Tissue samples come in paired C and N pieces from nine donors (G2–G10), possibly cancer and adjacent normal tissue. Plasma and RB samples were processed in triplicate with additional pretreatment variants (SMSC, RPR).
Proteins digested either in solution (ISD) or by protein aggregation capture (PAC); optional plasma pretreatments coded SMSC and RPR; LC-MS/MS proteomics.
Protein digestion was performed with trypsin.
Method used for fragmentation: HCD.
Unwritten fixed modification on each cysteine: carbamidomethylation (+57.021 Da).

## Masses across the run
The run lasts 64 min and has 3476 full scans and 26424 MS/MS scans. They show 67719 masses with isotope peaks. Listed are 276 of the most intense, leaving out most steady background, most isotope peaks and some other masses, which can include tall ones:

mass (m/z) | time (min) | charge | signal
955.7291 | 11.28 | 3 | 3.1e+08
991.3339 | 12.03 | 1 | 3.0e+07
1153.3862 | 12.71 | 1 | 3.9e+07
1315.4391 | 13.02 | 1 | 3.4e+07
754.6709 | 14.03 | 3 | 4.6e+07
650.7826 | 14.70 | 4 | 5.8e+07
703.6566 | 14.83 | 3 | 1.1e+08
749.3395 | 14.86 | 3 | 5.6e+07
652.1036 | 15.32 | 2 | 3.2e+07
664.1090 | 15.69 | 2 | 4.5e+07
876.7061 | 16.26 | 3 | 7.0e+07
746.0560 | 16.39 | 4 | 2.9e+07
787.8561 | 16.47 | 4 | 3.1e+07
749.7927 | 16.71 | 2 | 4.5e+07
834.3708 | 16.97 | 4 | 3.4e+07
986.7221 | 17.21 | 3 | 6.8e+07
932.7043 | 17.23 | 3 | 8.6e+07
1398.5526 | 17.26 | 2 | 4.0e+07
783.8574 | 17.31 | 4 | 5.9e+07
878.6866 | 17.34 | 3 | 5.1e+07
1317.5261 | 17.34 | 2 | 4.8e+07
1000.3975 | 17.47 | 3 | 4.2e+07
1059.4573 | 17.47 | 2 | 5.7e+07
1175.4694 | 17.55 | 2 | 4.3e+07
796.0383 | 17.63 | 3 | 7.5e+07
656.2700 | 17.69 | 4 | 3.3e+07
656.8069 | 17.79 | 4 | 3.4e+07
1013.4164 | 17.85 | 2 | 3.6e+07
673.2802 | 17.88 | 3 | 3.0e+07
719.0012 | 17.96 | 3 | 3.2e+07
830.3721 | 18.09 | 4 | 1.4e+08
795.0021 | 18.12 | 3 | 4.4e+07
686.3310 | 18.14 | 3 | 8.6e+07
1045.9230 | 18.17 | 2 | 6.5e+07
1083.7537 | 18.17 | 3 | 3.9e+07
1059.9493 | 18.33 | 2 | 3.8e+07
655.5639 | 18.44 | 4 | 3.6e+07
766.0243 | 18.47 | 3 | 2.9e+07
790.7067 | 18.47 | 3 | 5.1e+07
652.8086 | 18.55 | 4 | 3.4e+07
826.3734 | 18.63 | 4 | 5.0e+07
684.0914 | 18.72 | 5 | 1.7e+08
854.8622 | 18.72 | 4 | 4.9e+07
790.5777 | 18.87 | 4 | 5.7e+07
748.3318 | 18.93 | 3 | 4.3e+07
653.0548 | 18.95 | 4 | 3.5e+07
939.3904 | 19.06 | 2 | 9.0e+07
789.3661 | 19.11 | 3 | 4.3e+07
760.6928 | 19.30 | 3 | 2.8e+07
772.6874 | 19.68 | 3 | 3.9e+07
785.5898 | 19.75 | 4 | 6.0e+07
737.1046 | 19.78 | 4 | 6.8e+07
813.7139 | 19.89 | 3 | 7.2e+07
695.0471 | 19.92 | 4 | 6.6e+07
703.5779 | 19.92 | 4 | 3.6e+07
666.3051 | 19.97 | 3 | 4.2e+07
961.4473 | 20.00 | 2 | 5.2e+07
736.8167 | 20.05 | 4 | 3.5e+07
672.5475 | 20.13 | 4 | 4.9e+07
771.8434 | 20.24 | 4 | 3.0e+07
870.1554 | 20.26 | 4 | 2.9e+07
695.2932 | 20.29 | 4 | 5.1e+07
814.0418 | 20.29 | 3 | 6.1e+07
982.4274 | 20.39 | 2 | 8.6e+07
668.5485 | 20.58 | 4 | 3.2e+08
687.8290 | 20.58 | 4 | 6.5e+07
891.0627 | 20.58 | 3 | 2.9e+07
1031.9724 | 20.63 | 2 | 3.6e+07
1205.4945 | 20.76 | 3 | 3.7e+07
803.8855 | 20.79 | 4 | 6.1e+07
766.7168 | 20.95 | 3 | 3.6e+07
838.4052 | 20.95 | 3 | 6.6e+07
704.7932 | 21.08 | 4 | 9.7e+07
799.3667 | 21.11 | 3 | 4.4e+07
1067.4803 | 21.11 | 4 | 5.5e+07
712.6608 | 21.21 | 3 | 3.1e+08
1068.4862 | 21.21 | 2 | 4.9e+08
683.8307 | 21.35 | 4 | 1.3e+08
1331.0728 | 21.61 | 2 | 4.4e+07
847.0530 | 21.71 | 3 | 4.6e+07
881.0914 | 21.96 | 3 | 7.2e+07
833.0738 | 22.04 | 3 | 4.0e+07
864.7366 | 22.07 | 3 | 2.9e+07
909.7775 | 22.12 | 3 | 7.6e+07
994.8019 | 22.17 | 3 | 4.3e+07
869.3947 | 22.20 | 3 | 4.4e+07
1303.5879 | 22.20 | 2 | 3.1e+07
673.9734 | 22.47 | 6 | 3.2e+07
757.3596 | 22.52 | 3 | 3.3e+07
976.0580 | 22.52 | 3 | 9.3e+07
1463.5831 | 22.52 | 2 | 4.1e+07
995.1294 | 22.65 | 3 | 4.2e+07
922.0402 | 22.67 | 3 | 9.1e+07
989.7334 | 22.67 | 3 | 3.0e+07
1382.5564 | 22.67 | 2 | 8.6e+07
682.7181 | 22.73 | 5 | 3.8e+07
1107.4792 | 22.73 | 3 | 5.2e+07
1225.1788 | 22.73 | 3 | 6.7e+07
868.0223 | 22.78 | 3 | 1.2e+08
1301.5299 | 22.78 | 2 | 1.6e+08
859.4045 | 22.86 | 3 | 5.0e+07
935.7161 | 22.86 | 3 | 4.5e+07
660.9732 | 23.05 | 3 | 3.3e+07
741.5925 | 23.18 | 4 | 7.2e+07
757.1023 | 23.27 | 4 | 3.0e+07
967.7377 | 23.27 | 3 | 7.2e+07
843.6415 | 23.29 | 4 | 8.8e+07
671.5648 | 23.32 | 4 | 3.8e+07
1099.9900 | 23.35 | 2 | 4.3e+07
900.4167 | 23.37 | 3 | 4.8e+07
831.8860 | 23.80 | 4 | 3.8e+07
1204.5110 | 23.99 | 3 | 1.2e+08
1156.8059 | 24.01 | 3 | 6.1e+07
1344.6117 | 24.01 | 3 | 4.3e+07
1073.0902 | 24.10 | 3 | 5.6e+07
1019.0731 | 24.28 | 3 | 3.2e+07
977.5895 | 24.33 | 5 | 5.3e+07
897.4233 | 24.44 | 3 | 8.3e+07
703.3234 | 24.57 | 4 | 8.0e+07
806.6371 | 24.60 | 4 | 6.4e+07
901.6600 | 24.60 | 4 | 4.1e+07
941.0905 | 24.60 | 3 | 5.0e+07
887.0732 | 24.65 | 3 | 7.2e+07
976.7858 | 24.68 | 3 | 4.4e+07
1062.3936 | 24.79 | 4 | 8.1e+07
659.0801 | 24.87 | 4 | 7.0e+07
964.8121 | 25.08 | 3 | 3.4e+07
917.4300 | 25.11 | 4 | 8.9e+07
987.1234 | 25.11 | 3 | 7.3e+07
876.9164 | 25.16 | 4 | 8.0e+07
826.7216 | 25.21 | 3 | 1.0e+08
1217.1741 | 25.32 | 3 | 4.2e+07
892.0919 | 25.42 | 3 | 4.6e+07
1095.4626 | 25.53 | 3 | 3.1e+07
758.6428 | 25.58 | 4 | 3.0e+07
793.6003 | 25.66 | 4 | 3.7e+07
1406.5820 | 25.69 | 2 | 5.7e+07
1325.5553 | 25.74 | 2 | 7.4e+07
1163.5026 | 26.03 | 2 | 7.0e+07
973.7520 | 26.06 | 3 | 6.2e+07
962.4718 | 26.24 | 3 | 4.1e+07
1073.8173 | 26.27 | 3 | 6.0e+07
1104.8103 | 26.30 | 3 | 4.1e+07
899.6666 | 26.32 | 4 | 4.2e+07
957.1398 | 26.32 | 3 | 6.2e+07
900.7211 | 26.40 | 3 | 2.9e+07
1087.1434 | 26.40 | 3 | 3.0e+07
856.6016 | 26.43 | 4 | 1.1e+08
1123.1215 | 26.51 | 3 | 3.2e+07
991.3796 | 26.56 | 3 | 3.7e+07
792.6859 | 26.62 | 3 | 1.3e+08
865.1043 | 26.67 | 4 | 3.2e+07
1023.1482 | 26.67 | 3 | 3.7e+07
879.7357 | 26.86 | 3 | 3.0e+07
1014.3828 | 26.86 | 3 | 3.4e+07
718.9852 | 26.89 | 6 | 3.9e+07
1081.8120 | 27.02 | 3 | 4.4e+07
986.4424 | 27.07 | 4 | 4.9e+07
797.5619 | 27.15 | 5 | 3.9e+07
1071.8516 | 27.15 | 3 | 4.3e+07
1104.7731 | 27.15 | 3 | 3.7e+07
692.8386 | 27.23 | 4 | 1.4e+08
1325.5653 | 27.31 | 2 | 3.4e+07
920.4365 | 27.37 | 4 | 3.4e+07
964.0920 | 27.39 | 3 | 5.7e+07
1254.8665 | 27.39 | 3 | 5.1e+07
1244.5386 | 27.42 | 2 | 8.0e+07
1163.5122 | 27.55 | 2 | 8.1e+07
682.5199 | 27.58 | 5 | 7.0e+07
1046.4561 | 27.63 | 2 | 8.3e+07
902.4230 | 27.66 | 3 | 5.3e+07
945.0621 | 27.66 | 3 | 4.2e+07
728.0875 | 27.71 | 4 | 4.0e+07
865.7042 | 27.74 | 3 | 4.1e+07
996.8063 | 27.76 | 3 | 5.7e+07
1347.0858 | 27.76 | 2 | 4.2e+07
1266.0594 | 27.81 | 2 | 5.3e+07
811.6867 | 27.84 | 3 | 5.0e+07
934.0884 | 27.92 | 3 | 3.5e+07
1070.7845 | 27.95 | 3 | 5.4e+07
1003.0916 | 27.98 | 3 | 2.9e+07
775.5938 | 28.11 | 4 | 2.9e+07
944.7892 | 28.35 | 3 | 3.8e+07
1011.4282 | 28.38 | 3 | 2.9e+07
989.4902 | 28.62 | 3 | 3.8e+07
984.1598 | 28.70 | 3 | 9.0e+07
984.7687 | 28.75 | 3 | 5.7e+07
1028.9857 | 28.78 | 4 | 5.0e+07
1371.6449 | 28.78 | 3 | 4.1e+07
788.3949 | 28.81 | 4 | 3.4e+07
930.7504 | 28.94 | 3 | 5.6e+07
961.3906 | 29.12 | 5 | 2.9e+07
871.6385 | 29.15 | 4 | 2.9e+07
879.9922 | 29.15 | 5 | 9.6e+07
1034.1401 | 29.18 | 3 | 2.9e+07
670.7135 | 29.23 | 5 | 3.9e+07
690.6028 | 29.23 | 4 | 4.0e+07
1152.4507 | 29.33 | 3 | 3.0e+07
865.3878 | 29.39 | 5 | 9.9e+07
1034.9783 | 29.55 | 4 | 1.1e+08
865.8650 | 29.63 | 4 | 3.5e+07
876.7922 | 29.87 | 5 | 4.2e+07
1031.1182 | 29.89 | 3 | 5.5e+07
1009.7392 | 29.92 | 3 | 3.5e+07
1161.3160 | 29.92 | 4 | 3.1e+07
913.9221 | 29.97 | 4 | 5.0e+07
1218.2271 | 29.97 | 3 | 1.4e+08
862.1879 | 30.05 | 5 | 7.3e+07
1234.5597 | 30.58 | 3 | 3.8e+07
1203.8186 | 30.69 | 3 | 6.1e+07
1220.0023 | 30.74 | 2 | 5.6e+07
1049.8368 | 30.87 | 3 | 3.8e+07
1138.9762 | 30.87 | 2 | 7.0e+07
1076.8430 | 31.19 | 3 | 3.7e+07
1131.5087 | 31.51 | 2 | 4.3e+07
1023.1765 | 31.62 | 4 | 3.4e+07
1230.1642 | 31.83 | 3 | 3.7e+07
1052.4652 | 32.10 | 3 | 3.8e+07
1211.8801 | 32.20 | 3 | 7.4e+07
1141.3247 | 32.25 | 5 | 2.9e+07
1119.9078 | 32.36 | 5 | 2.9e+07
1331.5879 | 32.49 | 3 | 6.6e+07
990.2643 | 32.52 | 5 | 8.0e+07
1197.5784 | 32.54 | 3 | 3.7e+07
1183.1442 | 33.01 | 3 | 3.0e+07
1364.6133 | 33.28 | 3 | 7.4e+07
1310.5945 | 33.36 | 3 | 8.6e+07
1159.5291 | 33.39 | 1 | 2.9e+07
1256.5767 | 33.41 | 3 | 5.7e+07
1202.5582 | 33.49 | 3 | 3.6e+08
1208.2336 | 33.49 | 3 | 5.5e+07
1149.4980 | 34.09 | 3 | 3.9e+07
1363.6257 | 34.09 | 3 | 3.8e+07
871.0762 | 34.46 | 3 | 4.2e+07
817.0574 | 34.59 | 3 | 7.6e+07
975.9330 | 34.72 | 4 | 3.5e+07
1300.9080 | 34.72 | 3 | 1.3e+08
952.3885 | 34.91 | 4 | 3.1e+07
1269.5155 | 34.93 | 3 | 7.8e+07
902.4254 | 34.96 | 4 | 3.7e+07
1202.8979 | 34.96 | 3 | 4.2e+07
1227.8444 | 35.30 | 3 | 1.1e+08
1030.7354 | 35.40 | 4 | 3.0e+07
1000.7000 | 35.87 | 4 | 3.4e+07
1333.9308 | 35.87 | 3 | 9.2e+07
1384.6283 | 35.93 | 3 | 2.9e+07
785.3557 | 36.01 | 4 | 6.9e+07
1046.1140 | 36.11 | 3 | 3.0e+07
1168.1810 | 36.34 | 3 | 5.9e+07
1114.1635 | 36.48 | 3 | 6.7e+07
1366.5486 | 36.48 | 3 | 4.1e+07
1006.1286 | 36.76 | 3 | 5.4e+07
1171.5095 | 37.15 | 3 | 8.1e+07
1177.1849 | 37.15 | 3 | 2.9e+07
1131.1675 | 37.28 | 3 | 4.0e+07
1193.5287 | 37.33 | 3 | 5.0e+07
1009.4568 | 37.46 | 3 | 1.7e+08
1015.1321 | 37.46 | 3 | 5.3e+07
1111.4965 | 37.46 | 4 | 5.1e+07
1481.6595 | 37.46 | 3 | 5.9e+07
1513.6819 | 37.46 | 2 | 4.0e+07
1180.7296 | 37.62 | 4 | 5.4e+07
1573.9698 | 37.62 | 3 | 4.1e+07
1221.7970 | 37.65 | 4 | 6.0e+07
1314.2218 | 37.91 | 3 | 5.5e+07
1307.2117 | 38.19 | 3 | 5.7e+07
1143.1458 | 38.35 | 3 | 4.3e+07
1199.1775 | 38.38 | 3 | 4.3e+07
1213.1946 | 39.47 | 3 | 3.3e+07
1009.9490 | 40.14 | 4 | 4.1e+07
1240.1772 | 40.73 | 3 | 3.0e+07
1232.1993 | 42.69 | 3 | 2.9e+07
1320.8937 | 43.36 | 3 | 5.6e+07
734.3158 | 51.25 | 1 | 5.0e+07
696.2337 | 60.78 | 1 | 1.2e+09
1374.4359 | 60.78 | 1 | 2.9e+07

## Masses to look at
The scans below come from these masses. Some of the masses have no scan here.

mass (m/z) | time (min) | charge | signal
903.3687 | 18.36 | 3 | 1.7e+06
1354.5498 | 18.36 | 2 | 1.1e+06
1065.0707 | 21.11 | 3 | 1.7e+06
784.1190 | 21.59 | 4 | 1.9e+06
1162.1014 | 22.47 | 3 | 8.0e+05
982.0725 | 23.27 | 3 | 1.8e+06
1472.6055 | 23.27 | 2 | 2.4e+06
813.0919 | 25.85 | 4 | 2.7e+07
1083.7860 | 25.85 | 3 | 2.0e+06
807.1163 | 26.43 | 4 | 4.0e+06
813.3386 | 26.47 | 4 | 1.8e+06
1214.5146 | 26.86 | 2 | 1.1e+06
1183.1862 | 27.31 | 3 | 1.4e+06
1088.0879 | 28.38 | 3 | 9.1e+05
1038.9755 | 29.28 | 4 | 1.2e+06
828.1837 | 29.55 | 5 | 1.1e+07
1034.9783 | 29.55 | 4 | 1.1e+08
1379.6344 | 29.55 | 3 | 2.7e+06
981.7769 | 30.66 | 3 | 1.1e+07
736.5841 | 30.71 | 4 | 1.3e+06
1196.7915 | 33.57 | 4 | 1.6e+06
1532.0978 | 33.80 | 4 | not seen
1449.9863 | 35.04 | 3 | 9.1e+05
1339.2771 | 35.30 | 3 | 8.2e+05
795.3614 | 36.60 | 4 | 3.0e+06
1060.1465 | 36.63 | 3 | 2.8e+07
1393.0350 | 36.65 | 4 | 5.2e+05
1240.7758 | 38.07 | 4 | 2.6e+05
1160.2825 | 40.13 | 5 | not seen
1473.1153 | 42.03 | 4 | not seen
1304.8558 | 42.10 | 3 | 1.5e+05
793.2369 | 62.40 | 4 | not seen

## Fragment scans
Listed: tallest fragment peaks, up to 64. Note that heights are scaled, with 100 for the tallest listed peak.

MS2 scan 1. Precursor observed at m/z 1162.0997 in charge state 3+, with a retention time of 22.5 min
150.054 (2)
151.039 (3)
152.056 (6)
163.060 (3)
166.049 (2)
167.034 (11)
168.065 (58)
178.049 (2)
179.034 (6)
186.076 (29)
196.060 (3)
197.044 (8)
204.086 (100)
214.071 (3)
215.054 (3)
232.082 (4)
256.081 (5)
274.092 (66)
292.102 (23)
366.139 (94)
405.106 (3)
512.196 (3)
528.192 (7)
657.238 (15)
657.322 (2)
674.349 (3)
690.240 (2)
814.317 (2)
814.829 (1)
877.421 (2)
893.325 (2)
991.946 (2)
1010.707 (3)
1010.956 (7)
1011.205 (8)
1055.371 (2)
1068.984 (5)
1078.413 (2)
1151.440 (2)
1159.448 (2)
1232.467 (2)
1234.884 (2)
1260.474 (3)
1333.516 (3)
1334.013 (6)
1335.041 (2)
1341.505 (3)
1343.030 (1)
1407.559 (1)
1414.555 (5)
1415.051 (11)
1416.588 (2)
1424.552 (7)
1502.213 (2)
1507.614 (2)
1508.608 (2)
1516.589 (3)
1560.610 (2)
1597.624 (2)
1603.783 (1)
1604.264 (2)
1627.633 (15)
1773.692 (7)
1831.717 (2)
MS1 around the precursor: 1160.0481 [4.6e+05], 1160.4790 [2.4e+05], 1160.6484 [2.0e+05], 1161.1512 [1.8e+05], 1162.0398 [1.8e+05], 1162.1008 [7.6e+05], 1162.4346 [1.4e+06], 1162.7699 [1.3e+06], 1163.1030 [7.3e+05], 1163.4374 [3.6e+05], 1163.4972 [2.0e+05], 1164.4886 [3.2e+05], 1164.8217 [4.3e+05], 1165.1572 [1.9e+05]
Match: unassigned

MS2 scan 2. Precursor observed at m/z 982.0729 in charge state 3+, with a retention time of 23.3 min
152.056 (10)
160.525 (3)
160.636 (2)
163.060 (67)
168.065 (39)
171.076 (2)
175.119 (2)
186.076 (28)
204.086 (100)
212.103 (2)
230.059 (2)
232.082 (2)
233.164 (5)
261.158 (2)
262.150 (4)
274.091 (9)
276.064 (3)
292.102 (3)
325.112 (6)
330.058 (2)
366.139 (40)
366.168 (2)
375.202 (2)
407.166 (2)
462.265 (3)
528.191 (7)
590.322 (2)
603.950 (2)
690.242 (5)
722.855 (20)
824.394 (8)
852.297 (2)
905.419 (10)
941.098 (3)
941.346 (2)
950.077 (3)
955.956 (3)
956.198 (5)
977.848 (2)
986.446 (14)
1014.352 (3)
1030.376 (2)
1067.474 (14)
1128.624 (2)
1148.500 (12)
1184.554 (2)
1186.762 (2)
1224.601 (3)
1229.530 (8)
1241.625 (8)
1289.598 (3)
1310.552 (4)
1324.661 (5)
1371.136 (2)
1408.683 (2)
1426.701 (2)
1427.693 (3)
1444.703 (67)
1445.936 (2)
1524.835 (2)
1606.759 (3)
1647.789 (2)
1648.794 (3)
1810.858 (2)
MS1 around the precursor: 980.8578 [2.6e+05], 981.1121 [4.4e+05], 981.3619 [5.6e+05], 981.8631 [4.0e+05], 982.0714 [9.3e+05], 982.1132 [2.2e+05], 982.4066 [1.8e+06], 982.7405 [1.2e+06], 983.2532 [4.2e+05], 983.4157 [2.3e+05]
Match: FINYNQTVSR with an N-glycan of about 1703 Da, composition not settled
Estimated confidence: 90%
Next best: none
Peak labels: oxonium HexNAc-2H2O (168.07), y1 (175.12), oxonium HexNAc-H2O (186.08), oxonium HexNAc (204.09), a2 (233.16), b2 (261.16), y2 (262.15), oxonium HexHexNAc (366.14), b3 (375.20), y4 (462.27), oxonium Hex2HexNAc (528.19), y5 (590.32), Y3^3+ (603.95), Y1^2+ (722.86), Y2^2+ (824.39), Y3^2+ (905.42), Y4^2+ (986.45), Y5^2+ (1067.47), Y0 (1241.63), Y1 (1444.70), Y2 (1647.79), Y2 iso1 (1648.79)

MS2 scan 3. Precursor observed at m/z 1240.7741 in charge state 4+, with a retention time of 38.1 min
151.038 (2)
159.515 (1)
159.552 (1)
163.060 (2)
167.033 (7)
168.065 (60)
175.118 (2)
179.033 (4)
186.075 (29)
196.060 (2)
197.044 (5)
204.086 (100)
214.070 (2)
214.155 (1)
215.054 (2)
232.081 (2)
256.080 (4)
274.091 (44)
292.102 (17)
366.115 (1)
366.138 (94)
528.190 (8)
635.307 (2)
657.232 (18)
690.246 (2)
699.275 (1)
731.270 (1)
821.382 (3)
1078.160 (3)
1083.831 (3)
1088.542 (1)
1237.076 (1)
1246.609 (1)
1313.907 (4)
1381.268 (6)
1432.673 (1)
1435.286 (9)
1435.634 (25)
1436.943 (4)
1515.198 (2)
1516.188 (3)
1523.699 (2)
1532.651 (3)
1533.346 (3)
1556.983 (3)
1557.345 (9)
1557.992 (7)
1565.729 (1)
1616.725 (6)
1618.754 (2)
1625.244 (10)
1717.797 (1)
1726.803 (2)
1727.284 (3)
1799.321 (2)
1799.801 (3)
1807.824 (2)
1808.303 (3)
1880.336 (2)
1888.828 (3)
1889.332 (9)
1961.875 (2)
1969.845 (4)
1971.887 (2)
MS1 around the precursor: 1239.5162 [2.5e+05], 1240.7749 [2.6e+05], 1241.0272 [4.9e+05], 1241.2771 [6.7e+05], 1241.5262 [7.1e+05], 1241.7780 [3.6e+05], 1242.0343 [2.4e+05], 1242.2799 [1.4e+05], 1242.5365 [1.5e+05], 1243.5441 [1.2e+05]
Match: unknown

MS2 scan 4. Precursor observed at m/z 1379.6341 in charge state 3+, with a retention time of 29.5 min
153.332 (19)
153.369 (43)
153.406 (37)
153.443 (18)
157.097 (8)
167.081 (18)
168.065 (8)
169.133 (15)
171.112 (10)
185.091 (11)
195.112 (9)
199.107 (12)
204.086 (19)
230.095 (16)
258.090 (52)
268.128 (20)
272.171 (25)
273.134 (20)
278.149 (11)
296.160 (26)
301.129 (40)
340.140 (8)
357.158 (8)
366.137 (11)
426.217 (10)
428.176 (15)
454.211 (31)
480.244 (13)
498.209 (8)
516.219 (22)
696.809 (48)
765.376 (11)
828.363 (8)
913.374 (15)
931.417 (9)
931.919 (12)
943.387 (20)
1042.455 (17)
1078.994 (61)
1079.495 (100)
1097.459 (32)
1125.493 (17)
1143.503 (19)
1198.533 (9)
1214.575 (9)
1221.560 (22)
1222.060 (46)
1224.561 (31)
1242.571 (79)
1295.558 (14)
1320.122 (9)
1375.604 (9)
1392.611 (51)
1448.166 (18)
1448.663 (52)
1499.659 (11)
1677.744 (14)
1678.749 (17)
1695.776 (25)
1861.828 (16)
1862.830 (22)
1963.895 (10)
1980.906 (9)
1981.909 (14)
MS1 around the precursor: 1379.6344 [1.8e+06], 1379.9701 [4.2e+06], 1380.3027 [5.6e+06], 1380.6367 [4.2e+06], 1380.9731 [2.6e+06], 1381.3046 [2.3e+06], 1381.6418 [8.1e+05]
Match: HYTNPSQDVTVPCPVPSTPPTPSPSTPPTPSPSCCHPR
Estimated confidence: 99%
Next best: none
Peak labels: int(PS-CO) (157.10), int(PS-H2O) (167.08), int(TP-CO) (171.11), int(PS) (185.09), int(PP) (195.11), int(TP) (199.11), int(PC-CO) (230.10), int(PC) (258.09), y2 (272.17), a2 (273.13), int(TPP-H2O) (278.15), int(TPP) (296.16), b2 (301.13), int(VPC) (357.16), int(PSQD) (428.18), int(VPCP) (454.21), int(PSTPP) (480.24), b4-H2O (498.21), b4 (516.22), y12^2+ (696.81), b7 (828.36), y7 (913.37), y17^2+ (931.42), b17-NH3^2+ (931.92), b8 (943.39), b9 (1042.46), y20^2+ (1078.99), b20-NH3^2+ (1079.50), y9 (1097.46), b10-H2O (1125.49), b10 (1143.50), a11 (1214.58), y23^2+ (1221.56), b23-NH3^2+ (1222.06), b11-H2O (1224.56), b11 (1242.57), y11 (1295.56), y12 (1392.61), y27^2+ (1448.17), y27^2+ iso1 (1448.66), b13 (1499.66), y15 (1677.74), b15-NH3 (1678.75), b15 (1695.78), y17 (1861.83), b17-NH3 (1862.83), b18-NH3 (1963.90), b18 (1980.91), b18 iso1 (1981.91)

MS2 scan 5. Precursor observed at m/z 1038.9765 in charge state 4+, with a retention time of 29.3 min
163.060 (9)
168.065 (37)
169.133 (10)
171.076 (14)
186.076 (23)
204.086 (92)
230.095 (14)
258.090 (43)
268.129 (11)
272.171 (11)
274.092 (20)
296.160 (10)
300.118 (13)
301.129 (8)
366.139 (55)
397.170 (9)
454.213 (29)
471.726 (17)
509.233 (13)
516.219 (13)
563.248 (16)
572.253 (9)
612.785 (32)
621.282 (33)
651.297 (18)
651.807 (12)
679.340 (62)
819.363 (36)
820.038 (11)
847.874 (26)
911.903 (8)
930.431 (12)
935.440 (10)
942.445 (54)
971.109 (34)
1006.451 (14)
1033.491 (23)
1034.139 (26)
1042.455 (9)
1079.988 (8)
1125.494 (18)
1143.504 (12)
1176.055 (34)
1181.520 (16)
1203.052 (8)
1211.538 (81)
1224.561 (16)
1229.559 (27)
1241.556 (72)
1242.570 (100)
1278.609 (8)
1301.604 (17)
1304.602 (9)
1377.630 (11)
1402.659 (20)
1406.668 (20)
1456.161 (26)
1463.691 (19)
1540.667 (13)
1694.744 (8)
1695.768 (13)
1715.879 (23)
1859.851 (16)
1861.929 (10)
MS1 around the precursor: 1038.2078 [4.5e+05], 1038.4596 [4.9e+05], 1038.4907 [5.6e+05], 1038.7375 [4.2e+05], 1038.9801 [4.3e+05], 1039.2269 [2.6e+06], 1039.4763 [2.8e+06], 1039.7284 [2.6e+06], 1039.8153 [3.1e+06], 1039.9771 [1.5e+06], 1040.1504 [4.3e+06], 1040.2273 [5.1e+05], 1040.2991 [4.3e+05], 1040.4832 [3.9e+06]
Match: not identified

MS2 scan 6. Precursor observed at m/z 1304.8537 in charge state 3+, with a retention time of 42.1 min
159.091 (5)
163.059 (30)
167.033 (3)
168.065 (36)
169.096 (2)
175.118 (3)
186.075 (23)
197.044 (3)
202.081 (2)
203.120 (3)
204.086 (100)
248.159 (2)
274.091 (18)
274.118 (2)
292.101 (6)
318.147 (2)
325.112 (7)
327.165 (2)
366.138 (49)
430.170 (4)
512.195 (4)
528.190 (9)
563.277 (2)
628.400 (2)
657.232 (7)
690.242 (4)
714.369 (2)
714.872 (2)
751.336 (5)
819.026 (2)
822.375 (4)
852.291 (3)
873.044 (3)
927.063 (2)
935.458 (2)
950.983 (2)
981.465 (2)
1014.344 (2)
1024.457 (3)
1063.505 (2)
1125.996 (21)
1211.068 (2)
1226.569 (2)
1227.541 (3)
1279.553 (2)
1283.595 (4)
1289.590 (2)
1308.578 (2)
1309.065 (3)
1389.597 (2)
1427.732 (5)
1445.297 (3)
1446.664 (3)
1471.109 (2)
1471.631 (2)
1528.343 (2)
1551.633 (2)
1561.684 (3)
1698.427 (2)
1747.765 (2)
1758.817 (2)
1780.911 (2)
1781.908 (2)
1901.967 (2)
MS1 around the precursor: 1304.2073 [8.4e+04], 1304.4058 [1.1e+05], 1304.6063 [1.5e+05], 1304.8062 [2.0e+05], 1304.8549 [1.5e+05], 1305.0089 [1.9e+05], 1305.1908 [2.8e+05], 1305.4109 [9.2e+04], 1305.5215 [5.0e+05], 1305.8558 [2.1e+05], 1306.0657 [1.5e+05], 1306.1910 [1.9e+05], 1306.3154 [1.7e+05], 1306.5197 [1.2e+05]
Match: unidentified

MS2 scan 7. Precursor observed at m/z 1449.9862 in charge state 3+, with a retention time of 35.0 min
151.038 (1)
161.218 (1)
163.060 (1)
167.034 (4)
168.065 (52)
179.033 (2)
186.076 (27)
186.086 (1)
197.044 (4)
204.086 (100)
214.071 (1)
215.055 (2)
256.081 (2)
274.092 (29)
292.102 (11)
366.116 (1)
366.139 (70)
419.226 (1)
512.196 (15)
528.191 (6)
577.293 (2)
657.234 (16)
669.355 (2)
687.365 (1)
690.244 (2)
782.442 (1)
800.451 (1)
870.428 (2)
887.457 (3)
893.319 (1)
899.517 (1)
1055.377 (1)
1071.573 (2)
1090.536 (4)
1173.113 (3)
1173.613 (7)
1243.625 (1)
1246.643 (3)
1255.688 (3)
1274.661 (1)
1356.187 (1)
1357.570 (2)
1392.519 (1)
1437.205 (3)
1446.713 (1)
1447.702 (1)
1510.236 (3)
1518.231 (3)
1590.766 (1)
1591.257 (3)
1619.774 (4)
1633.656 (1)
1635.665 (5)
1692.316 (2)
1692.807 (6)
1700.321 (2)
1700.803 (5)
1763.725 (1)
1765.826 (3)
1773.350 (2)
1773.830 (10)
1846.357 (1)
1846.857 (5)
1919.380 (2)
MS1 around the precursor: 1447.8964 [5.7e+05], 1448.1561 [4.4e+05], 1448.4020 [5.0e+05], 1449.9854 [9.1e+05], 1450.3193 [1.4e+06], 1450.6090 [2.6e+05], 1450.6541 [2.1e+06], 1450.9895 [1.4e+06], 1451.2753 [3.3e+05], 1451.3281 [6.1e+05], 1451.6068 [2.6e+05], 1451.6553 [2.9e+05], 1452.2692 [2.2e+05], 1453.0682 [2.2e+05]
Match: SLTQGSLIVGDLAPVNGTSQGK with an N-glycan of about 2206 Da, composition not settled
Estimated confidence: 90%
Next best: none
Peak labels: oxonium HexNAc-2H2O (168.07), oxonium HexNAc-H2O (186.08), int(QG) (186.09), oxonium HexNAc (204.09), oxonium NeuAc-H2O (274.09), oxonium NeuAc (292.10), oxonium HexHexNAc (366.14), y4 (419.23), oxonium HexHexNAcFuc (512.20), oxonium Hex2HexNAc (528.19), y6 (577.29), oxonium HexHexNAcNeuAc (657.23), b7-H2O (669.36), b7 (687.37), b8-H2O (782.44), b8 (800.45), y9-NH3 (870.43), y9 (887.46), b9 (899.52), b11 (1071.57), Y1^2+ (1173.11), Y1^2+ iso1 (1173.61), y13 (1243.63), b13 (1255.69), Y2^2+ (1274.66)

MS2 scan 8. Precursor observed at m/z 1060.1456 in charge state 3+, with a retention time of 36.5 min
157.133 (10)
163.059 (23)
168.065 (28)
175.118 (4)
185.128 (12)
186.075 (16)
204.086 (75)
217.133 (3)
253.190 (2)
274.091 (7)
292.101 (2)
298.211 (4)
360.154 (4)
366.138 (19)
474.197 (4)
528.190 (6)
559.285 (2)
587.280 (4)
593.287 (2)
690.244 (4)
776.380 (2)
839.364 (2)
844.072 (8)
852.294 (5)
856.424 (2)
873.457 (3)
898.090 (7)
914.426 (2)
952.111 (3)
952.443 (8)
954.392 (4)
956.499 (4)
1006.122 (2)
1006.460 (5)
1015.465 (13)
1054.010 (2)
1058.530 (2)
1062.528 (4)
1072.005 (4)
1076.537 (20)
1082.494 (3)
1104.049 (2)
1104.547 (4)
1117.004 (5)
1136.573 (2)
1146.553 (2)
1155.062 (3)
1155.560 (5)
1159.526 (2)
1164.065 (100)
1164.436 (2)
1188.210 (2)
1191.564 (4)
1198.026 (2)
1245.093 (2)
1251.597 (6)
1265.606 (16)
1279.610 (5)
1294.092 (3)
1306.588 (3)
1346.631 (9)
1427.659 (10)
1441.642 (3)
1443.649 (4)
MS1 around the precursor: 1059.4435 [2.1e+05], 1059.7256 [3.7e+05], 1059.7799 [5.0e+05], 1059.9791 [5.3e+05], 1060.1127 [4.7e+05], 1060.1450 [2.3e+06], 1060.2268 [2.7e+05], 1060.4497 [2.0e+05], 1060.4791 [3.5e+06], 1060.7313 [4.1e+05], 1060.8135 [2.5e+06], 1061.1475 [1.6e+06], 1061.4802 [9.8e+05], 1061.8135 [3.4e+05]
Match: ALLPFDNLHDDPCLLTNR, glycosylated (about 1054 Da of glycan, composition uncertain)
Estimated confidence: 90%
Next best: none
Peak labels: a2 (157.13), oxonium HexNAc-2H2O (168.07), y1 (175.12), b2 (185.13), oxonium HexNAc-H2O (186.08), oxonium HexNAc (204.09), b3 (298.21), int(PFD) (360.15), oxonium HexHexNAc (366.14), int(PFDN) (474.20), oxonium Hex2HexNAc (528.19), int(PFDNL) (587.28), Y1^3+ (776.38), Y2^3+ (844.07), y7-NH3 (856.42), y7 (873.46), Y3^3+ (898.09), Y4^3+ (952.11), Y4^3+ iso1 (952.44), Y5^3+ (1006.12), Y5^3+ iso1 (1006.46), Y0^2+ (1062.53), b10 (1136.57), Y1^2+ (1164.07), b11 (1251.60), Y2^2+ (1265.61), Y3^2+ (1346.63), Y4^2+ (1427.66)

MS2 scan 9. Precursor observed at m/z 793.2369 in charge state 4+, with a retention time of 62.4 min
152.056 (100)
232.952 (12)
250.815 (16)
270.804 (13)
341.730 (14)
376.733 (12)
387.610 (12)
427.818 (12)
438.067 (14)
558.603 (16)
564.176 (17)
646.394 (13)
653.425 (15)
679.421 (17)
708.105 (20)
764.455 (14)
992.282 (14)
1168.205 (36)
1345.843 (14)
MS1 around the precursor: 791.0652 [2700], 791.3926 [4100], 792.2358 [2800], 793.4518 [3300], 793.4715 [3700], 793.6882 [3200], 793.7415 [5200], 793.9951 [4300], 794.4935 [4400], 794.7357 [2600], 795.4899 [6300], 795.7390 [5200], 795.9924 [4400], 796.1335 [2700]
Match: unassigned

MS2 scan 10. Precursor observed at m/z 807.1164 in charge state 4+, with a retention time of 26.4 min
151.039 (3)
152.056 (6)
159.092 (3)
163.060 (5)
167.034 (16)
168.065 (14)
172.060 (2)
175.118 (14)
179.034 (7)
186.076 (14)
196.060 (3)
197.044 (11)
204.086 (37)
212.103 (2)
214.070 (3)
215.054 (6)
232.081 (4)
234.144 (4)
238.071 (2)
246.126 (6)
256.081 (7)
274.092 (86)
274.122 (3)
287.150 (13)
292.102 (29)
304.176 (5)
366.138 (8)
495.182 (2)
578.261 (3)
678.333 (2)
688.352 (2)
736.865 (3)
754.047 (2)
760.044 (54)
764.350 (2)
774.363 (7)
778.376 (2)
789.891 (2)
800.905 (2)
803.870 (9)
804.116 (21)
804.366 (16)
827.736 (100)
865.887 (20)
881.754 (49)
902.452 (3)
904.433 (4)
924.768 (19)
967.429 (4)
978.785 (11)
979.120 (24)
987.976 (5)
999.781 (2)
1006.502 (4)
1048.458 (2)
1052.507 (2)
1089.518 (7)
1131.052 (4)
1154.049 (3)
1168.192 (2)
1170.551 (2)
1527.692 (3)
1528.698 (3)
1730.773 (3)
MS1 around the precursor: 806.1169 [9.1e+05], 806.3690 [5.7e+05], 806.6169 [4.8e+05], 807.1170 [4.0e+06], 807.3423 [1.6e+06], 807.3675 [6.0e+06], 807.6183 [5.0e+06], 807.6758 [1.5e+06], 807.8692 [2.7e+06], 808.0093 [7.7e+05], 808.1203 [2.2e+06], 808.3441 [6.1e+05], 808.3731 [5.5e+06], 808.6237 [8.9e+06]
Match: unassigned

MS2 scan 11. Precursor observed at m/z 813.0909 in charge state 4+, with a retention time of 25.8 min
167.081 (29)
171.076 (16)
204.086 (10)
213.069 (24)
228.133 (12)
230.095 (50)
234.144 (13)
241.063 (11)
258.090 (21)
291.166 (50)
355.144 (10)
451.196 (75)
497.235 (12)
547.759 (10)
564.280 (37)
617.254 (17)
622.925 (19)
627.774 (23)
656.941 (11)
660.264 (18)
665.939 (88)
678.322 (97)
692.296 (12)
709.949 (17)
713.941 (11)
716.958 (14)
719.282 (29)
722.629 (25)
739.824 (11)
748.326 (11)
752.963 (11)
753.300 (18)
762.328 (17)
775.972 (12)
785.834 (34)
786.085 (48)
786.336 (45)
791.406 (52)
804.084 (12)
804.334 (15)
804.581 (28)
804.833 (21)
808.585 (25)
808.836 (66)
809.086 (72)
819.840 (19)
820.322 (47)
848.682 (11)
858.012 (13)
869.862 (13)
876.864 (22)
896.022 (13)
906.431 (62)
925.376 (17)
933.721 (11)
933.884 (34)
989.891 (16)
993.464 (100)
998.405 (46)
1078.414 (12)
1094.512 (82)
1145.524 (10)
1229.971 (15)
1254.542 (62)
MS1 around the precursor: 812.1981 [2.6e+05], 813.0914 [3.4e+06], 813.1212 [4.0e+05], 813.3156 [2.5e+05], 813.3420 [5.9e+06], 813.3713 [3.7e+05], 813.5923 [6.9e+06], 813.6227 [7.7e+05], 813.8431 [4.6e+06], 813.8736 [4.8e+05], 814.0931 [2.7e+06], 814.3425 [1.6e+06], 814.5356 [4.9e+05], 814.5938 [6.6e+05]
Match: CPPGFTQHHTSCIDNNECTSDINLCGSK
Estimated confidence: 99%
Next best: none
Peak labels: int(IN) (228.13), a2 (230.10), y2 (234.14), b2 (258.09), y3 (291.17), b3 (355.14), y4 (451.20), y9^2+ (497.24), y10^2+ (547.76), y5 (564.28), b11-NH3^2+ (617.25), b16^3+ (622.93), y11^2+ (627.77), b17^3+ (665.94), y6 (678.32), y12^2+ (692.30), b18^3+ (719.28), b19^3+ (752.96), b19^3+ iso1 (753.30), b13^2+ (762.33), y7 (791.41), prec-H2O^4+ (808.59), prec-NH3^4+ (808.84), prec-NH3^4+ iso1 (809.09), b14^2+ (819.84), b21^3+ (820.32), b22^3+ (858.01), b15^2+ (876.86), b23^3+ (896.02), y8 (906.43), b16-NH3^2+ (925.38), b24^3+ (933.72), b16^2+ (933.88), b17-NH3^2+ (989.89), y9 (993.46), b17^2+ (998.41), b18^2+ (1078.41), y10 (1094.51), b21^2+ (1229.97), y11 (1254.54)

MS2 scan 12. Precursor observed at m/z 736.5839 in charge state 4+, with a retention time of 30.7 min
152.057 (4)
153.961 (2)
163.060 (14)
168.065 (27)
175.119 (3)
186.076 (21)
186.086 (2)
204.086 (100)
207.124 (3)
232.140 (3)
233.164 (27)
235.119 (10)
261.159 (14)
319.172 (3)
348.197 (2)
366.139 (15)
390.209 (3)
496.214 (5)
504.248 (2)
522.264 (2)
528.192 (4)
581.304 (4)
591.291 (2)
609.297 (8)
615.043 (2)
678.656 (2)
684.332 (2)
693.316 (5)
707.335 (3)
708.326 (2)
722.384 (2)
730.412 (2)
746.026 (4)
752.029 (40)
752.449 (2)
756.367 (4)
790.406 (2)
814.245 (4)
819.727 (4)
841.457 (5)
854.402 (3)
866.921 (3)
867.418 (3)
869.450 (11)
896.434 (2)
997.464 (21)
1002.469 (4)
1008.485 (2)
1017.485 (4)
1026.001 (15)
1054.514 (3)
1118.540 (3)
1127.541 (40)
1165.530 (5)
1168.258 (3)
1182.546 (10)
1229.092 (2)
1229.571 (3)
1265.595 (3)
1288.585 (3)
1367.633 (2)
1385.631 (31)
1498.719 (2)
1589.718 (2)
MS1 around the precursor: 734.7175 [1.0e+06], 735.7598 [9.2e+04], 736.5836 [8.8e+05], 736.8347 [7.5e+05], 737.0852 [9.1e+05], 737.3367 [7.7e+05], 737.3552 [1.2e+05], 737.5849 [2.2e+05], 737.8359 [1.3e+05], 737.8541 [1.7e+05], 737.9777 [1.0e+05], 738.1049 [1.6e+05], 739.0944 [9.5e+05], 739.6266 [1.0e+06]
Match: FLSSSPHLPPSSYFN(HexNAc2Hex3)ASGR
Estimated confidence: 90%
Next best: none
Peak labels: oxonium HexNAc-2H2O (168.07), y1 (175.12), oxonium HexNAc-H2O (186.08), int(NA) (186.09), oxonium HexNAc (204.09), int(PH-CO) (207.12), y2 (232.14), a2 (233.16), int(PH) (235.12), b2 (261.16), y3 (319.17), oxonium HexHexNAc (366.14), y4 (390.21), y5 (504.25), oxonium Hex2HexNAc (528.19), Y2^4+ (615.04), Y0^3+ (684.33), Y1^3+ (752.03), b7 (756.37), Y2^3+ (819.73), a8 (841.46), b16^2+ (866.92), b16^2+ iso1 (867.42), b8 (869.45), Y0^2+ (1026.00), Y1^2+ (1127.54), y11-NH3 (1165.53), y11 (1182.55), Y2^2+ (1229.09)

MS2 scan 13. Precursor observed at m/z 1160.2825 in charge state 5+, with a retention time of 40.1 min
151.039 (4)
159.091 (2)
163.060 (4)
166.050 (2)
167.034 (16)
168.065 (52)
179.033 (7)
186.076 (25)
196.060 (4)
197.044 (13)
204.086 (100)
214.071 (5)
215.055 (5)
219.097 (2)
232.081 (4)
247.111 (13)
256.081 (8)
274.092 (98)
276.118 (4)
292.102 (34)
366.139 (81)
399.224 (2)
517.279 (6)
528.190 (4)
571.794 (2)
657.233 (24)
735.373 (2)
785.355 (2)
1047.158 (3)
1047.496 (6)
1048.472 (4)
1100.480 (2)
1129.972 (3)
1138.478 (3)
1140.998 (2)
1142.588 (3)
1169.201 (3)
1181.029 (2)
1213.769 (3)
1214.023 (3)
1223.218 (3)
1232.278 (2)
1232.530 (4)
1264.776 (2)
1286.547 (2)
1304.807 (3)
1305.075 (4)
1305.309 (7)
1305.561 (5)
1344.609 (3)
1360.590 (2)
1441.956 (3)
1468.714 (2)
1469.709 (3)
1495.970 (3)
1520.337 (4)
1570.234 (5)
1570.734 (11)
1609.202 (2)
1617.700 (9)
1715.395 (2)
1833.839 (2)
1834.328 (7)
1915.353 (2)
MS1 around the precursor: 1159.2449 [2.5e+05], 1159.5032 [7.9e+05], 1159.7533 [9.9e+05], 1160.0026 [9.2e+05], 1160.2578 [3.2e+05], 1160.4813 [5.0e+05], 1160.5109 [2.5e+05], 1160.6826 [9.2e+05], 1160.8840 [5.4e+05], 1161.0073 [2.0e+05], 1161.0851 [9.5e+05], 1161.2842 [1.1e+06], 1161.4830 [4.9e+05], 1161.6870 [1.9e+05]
Match: no reliable match

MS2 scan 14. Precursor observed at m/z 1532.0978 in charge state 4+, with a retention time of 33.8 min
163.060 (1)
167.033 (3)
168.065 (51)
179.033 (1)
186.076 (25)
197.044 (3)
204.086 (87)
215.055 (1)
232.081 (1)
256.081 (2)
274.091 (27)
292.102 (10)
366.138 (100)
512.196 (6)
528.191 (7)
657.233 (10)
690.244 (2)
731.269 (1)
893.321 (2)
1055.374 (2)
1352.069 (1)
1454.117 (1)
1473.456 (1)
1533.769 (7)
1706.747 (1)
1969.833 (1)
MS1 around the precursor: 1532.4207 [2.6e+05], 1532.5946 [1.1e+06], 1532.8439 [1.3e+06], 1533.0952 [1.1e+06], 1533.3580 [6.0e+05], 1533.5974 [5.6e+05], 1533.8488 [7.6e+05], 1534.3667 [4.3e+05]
Match: no peptide assigned

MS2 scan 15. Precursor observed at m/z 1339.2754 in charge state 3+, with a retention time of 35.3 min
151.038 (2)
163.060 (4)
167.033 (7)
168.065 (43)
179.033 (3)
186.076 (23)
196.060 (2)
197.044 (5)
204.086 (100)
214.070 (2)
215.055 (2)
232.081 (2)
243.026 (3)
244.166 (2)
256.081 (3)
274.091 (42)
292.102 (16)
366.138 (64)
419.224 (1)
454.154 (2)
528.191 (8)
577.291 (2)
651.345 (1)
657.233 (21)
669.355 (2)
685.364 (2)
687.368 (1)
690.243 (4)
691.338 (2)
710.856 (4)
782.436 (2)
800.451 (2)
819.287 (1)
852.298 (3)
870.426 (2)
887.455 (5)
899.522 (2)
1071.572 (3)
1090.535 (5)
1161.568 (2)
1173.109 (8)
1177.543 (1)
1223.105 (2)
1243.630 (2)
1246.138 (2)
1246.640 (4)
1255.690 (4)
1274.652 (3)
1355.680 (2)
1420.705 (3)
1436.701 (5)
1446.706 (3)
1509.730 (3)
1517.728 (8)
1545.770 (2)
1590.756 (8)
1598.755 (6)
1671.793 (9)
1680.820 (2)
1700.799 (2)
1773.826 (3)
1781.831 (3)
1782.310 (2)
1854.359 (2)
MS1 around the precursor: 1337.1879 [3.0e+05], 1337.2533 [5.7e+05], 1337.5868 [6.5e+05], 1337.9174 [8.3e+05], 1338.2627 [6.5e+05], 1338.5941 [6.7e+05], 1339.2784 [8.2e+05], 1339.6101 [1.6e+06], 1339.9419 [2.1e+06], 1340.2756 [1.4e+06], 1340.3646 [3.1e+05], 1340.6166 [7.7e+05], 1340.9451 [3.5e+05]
Match: SLTQGSLIVGDLAPVNGTSQGK carrying about 1874 Da of N-glycan of unsettled composition
Estimated confidence: 90%
Next best: none
Peak labels: oxonium HexNAc-2H2O (168.07), oxonium HexNAc-H2O (186.08), oxonium HexNAc (204.09), oxonium HexHexNAc (366.14), y4 (419.22), oxonium Hex2HexNAc (528.19), y6 (577.29), b7-H2O (669.36), b7 (687.37), y7 (691.34), b8-H2O (782.44), b8 (800.45), y9-NH3 (870.43), y9 (887.46), b9 (899.52), b11 (1071.57), Y1^2+ (1173.11), y13 (1243.63), Y1+Fuc^2+ (1246.14), Y1+Fuc^2+ iso1 (1246.64), b13 (1255.69), Y2^2+ (1274.65), Y3^2+ (1355.68), Y4^2+ (1436.70), Y5^2+ (1517.73)

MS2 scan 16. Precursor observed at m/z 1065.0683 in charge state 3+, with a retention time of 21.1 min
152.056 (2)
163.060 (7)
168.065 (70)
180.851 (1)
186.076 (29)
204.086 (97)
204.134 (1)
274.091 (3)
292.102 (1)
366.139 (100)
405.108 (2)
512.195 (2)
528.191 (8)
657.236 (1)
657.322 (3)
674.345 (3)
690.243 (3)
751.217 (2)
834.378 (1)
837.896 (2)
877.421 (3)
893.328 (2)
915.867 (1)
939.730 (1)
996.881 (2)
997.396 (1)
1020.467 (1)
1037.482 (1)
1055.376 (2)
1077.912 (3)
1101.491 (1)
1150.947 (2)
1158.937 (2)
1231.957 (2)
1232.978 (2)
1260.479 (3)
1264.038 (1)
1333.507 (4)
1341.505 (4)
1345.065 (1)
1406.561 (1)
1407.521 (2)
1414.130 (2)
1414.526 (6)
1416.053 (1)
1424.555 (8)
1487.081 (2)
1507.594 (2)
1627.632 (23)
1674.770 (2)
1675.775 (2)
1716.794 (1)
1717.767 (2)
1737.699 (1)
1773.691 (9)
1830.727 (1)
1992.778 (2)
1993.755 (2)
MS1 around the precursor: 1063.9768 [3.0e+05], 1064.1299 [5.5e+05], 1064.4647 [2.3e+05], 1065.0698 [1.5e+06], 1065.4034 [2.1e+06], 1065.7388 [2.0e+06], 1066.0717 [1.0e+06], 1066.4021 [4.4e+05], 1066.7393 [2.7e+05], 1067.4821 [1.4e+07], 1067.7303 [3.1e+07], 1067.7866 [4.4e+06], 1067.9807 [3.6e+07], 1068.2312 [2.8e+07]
Match: DECWCPANSTGK with an N-glycan of about 1769 Da, composition not settled
Estimated confidence: 90%
Next best: none
Peak labels: oxonium HexNAc-2H2O (168.07), oxonium HexNAc-H2O (186.08), oxonium HexNAc (204.09), y2 (204.13), oxonium HexHexNAc (366.14), b3 (405.11), oxonium HexHexNAcFuc (512.20), oxonium Hex2HexNAc (528.19), y7-NH3 (657.32), y7 (674.35), b5 (751.22), y8 (834.38), Y2^2+ (915.87), Y3^2+ (996.88), y9 (1020.47), Y4^2+ (1077.91), Y5^2+ (1158.94), Y0 (1424.56), Y1 (1627.63), Y1+Fuc (1773.69), Y2 (1830.73), Y3 (1992.78)

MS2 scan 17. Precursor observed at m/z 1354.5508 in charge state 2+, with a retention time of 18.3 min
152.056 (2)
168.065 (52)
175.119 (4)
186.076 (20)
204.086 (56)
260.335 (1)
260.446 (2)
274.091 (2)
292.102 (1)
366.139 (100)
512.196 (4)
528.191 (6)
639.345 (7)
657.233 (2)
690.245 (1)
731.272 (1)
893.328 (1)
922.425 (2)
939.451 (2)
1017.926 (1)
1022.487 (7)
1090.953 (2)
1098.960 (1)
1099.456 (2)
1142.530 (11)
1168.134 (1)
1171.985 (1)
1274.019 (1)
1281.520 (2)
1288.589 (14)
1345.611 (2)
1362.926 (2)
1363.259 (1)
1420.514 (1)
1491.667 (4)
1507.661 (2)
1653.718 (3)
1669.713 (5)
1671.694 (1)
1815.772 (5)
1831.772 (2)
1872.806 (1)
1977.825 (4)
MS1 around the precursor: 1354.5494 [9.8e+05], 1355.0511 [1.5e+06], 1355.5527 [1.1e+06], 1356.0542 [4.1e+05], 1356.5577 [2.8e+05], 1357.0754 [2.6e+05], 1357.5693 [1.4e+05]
Match: ANDTSYIR, glycosylated (about 1769 Da of glycan, composition uncertain)
Estimated confidence: 90%
Next best: none
Peak labels: oxonium HexNAc-2H2O (168.07), y1 (175.12), oxonium HexNAc-H2O (186.08), oxonium HexNAc (204.09), oxonium HexHexNAc (366.14), oxonium HexHexNAcFuc (512.20), oxonium Hex2HexNAc (528.19), y5 (639.35), Y0 (939.45), Y1 (1142.53), Y1+Fuc (1288.59), Y2 (1345.61), Y2+Fuc (1491.67), Y3 (1507.66), Y4 (1669.71), Y5 (1831.77)

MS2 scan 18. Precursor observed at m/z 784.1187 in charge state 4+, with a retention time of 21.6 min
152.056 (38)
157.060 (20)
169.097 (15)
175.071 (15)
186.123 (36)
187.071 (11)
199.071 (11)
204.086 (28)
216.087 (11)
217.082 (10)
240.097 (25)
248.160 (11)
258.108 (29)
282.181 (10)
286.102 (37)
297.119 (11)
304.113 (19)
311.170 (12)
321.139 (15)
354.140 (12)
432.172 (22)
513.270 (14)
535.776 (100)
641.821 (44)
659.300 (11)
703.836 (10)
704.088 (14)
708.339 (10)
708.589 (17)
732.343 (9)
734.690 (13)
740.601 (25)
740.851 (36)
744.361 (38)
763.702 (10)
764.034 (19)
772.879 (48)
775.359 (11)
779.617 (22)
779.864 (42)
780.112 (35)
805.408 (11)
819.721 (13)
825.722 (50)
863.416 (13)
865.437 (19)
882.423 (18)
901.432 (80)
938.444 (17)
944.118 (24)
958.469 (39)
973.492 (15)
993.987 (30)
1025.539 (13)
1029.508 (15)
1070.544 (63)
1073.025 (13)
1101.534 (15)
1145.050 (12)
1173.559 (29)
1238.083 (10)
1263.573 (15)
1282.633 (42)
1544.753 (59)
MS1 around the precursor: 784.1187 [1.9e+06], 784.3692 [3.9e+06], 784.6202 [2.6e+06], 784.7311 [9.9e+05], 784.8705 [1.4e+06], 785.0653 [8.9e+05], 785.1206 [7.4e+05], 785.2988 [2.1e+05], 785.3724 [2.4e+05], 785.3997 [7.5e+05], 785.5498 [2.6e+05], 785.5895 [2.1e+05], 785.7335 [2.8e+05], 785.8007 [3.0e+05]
Match: SSEQGGLEGSGSAAGEGKPALSEEERQEQTK
Estimated confidence: 99%
Next best: none
Peak labels: b2-H2O (157.06), int(PA) (169.10), b2 (175.07), int(GK) (186.12), int(EG) (187.07), int(SE-H2O) (199.07), int(SE) (217.08), int(EQ-H2O) (240.10), y2 (248.16), int(EQ) (258.11), int(PAL) (282.18), b3-H2O (286.10), b3 (304.11), b4 (432.17), b7 (659.30), y28^4+ (708.34), y28^4+ iso1 (708.59), y21^3+ (734.69), y29^4+ (740.60), y29^4+ iso1 (740.85), y22^3+ (763.70), y22^3+ iso1 (764.03), y13^2+ (772.88), prec-H2O^4+ (779.62), prec-NH3^4+ (779.86), prec-NH3^4+ iso1 (780.11), y24^3+ (825.72), y25^3+ (863.42), y15^2+ (865.44), y26^3+ (882.42), y27^3+ (901.43), y28^3+ (944.12), y17^2+ (958.47), y18^2+ (993.99), y19^2+ (1029.51), y20^2+ (1073.03), y21^2+ (1101.53), y22^2+ (1145.05), y23^2+ (1173.56), y24^2+ (1238.08), y10 (1263.57), y13 (1544.75)

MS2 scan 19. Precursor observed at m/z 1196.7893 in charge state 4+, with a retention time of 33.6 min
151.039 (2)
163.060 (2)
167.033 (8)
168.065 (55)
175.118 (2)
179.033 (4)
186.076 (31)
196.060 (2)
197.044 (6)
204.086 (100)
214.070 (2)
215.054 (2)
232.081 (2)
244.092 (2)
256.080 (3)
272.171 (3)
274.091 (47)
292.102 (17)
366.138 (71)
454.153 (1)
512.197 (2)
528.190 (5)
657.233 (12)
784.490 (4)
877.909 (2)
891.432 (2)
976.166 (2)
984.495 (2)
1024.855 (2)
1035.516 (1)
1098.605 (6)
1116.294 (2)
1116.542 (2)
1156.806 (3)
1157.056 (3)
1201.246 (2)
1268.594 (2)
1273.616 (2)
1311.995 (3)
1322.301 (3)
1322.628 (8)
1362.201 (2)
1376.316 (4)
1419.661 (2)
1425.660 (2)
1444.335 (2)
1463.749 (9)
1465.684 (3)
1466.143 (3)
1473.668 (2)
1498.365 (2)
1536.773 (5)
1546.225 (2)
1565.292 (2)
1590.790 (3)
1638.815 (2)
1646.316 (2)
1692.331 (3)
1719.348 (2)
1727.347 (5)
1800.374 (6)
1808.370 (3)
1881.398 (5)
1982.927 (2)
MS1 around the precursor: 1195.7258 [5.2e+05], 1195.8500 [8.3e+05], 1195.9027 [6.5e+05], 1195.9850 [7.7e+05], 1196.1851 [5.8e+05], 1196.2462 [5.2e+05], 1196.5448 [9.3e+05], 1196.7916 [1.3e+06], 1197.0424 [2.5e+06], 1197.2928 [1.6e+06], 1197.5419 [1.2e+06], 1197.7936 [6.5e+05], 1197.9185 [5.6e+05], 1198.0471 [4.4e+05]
Match: no peptide assigned

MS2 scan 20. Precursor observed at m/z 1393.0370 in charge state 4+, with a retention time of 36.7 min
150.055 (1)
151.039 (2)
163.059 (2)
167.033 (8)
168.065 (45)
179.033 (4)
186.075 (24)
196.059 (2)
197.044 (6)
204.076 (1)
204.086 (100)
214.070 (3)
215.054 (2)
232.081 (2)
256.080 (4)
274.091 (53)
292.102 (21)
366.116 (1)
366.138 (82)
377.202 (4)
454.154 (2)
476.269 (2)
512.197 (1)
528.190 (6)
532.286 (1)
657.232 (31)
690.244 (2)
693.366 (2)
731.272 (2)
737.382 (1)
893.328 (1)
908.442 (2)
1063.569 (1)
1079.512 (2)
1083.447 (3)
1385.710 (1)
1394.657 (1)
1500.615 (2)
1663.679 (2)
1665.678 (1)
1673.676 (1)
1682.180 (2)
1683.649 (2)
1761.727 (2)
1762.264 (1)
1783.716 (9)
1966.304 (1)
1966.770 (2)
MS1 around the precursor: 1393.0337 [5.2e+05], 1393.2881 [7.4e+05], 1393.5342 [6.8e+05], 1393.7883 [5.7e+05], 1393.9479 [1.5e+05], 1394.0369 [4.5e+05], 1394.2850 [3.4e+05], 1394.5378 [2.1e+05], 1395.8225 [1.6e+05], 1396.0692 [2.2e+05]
Match: YFYNGTSMACETFQYGGCM(ox)GNGNNFVTEK, glycosylated (about 2206 Da of glycan, composition uncertain)
Estimated confidence: 90%
Next best: none
Peak labels: oxonium HexNAc-2H2O (168.07), oxonium HexNAc-H2O (186.08), oxonium HexNAc (204.09), oxonium NeuAc-H2O (274.09), oxonium NeuAc (292.10), oxonium HexHexNAc (366.14), y3 (377.20), y4 (476.27), oxonium HexHexNAcFuc (512.20), oxonium Hex2HexNAc (528.19), oxonium HexHexNAcNeuAc (657.23), y6 (737.38), y8 (908.44), y10 (1079.51), y14 (1500.62), y15 (1663.68), Y0^2+ (1682.18), b14-NH3 (1683.65), Y1^2+ (1783.72)

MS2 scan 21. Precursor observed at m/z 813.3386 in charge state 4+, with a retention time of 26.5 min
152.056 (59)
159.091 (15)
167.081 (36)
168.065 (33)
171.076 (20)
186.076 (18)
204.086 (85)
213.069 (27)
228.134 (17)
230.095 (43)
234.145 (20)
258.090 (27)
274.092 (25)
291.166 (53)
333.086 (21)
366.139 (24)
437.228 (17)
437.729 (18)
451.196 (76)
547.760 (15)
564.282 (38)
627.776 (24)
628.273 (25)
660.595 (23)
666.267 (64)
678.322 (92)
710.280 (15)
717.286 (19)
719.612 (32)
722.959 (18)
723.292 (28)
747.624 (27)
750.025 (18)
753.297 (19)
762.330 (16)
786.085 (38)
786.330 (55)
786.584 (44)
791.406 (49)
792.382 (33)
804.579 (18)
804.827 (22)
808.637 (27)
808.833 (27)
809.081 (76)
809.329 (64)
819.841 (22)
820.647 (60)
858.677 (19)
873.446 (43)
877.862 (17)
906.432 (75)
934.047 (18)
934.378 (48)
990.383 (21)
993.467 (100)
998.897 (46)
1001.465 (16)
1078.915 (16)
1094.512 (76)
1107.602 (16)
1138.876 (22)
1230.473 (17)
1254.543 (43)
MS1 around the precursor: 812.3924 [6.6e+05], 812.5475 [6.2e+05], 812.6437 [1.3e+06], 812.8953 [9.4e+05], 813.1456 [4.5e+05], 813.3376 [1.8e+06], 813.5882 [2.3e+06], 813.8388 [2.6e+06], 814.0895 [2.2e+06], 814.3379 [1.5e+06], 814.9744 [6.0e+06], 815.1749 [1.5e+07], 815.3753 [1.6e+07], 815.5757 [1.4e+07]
Compared with scan 11, the neutral mass is about 0.99 Da heavier. Shared peaks include scan 11's y6, y7, y8, y9, y10, y10^2+, y11 and y11^2+. Moved by the same mass, divided by the ion's charge: that scan's b16^2+ to 934.38, b17^2+ to 998.90, b17^3+ to 666.27, b18^2+ to 1078.92, b18^3+ to 719.61.
Match: CPPGFTQHHTSCIDN(deam)NECTSDINLCGSK
Estimated confidence: 55%
Next best: CPPGFTQHHTSCIDNN(deam)ECTSDINLCGSK, 40%
Peak labels for the first candidate: int(IN) (228.13), a2 (230.10), y2 (234.15), b2 (258.09), y3 (291.17), y4 (451.20), y10^2+ (547.76), y5 (564.28), y11^2+ (627.78), y11^2+ iso1 (628.27), b17^3+ (666.27), y6 (678.32), b18^3+ (719.61), b19^3+ (753.30), b13^2+ (762.33), y7 (791.41), prec-H2O^4+ (808.83), prec-NH3^4+ (809.08), prec-NH3^4+ iso1 (809.33), b14^2+ (819.84), b21^3+ (820.65), y8 (906.43), b24^3+ (934.05), b16^2+ (934.38), b17-NH3^2+ (990.38), y9 (993.47), b17^2+ (998.90), b18^2+ (1078.92), y10 (1094.51), b21^2+ (1230.47), y11 (1254.54)

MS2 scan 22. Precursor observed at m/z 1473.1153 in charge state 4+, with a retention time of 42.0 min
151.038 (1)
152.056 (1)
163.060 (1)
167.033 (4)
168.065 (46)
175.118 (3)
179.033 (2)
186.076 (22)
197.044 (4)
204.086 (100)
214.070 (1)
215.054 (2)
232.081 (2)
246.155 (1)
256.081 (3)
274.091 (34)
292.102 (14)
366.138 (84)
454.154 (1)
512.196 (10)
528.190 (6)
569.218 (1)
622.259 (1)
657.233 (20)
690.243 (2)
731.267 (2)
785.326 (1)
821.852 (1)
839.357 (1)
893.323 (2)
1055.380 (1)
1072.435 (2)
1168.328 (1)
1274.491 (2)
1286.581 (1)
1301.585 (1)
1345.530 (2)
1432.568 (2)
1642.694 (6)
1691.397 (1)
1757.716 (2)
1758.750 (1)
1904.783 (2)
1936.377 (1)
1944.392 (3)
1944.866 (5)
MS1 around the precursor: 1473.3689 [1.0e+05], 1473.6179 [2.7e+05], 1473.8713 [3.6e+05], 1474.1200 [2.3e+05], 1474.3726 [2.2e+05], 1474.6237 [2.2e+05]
Match: no reliable match

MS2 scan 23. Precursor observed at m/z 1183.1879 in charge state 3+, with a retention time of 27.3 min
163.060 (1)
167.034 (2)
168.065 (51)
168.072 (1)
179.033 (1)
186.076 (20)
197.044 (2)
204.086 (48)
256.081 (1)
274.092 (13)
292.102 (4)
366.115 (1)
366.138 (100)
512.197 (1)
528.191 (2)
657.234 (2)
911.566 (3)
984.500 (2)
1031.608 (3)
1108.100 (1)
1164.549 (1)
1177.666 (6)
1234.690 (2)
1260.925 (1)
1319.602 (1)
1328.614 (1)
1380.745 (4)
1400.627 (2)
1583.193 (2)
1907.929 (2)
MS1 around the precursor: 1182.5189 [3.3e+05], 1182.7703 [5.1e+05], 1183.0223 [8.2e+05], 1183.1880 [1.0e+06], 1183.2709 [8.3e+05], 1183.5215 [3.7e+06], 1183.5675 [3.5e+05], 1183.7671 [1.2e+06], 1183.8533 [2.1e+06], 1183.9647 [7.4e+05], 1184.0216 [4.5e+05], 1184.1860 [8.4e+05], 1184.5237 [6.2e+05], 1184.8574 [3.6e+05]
Match: no peptide assigned

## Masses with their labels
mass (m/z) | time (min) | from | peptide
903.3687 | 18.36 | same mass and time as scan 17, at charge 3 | ANDTSYIR plus an N-glycan near 1769 Da; its composition is open
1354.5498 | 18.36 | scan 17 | ANDTSYIR carrying about 1769 Da of N-glycan of unsettled composition
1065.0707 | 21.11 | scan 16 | DECWCPANSTGK with an N-glycan of about 1769 Da, composition not settled
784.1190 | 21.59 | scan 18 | SSEQGGLEGSGSAAGEGKPALSEEERQEQTK
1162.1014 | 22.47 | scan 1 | no label
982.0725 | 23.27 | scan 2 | FINYNQTVSR plus an N-glycan near 1703 Da; its composition is open
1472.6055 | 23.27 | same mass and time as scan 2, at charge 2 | FINYNQTVSR, glycosylated (about 1703 Da of glycan, composition uncertain)
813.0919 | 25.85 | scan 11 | CPPGFTQHHTSCIDNNECTSDINLCGSK
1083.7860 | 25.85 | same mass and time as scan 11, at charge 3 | CPPGFTQHHTSCIDNNECTSDINLCGSK
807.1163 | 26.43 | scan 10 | no label
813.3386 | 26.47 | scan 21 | CPPGFTQHHTSCIDN(deam)NECTSDINLCGSK (site uncertain)
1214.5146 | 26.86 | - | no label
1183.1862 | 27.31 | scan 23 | no label
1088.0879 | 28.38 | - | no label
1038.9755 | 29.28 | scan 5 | no label
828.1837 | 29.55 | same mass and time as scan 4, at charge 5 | HYTNPSQDVTVPCPVPSTPPTPSPSTPPTPSPSCCHPR
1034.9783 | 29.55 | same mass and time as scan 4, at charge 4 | HYTNPSQDVTVPCPVPSTPPTPSPSTPPTPSPSCCHPR
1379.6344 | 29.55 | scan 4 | HYTNPSQDVTVPCPVPSTPPTPSPSTPPTPSPSCCHPR
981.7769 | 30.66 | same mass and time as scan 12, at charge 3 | FLSSSPHLPPSSYFN(HexNAc2Hex3)ASGR
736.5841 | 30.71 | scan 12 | FLSSSPHLPPSSYFN(HexNAc2Hex3)ASGR
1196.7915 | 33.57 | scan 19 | no label
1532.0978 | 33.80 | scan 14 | no label
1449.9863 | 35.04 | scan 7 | SLTQGSLIVGDLAPVNGTSQGK carrying about 2206 Da of N-glycan of unsettled composition
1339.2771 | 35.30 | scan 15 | SLTQGSLIVGDLAPVNGTSQGK with an N-glycan of about 1874 Da, composition not settled
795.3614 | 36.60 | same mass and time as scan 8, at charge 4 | ALLPFDNLHDDPCLLTNR plus an N-glycan near 1054 Da; its composition is open
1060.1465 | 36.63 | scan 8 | ALLPFDNLHDDPCLLTNR with an N-glycan of about 1054 Da, composition not settled
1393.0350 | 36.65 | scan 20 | YFYNGTSMACETFQYGGCM(ox)GNGNNFVTEK, glycosylated (about 2206 Da of glycan, composition uncertain)
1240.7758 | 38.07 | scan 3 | no label
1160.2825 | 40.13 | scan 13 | no label
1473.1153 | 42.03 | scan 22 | no label
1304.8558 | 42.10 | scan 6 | no label
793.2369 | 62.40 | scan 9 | no label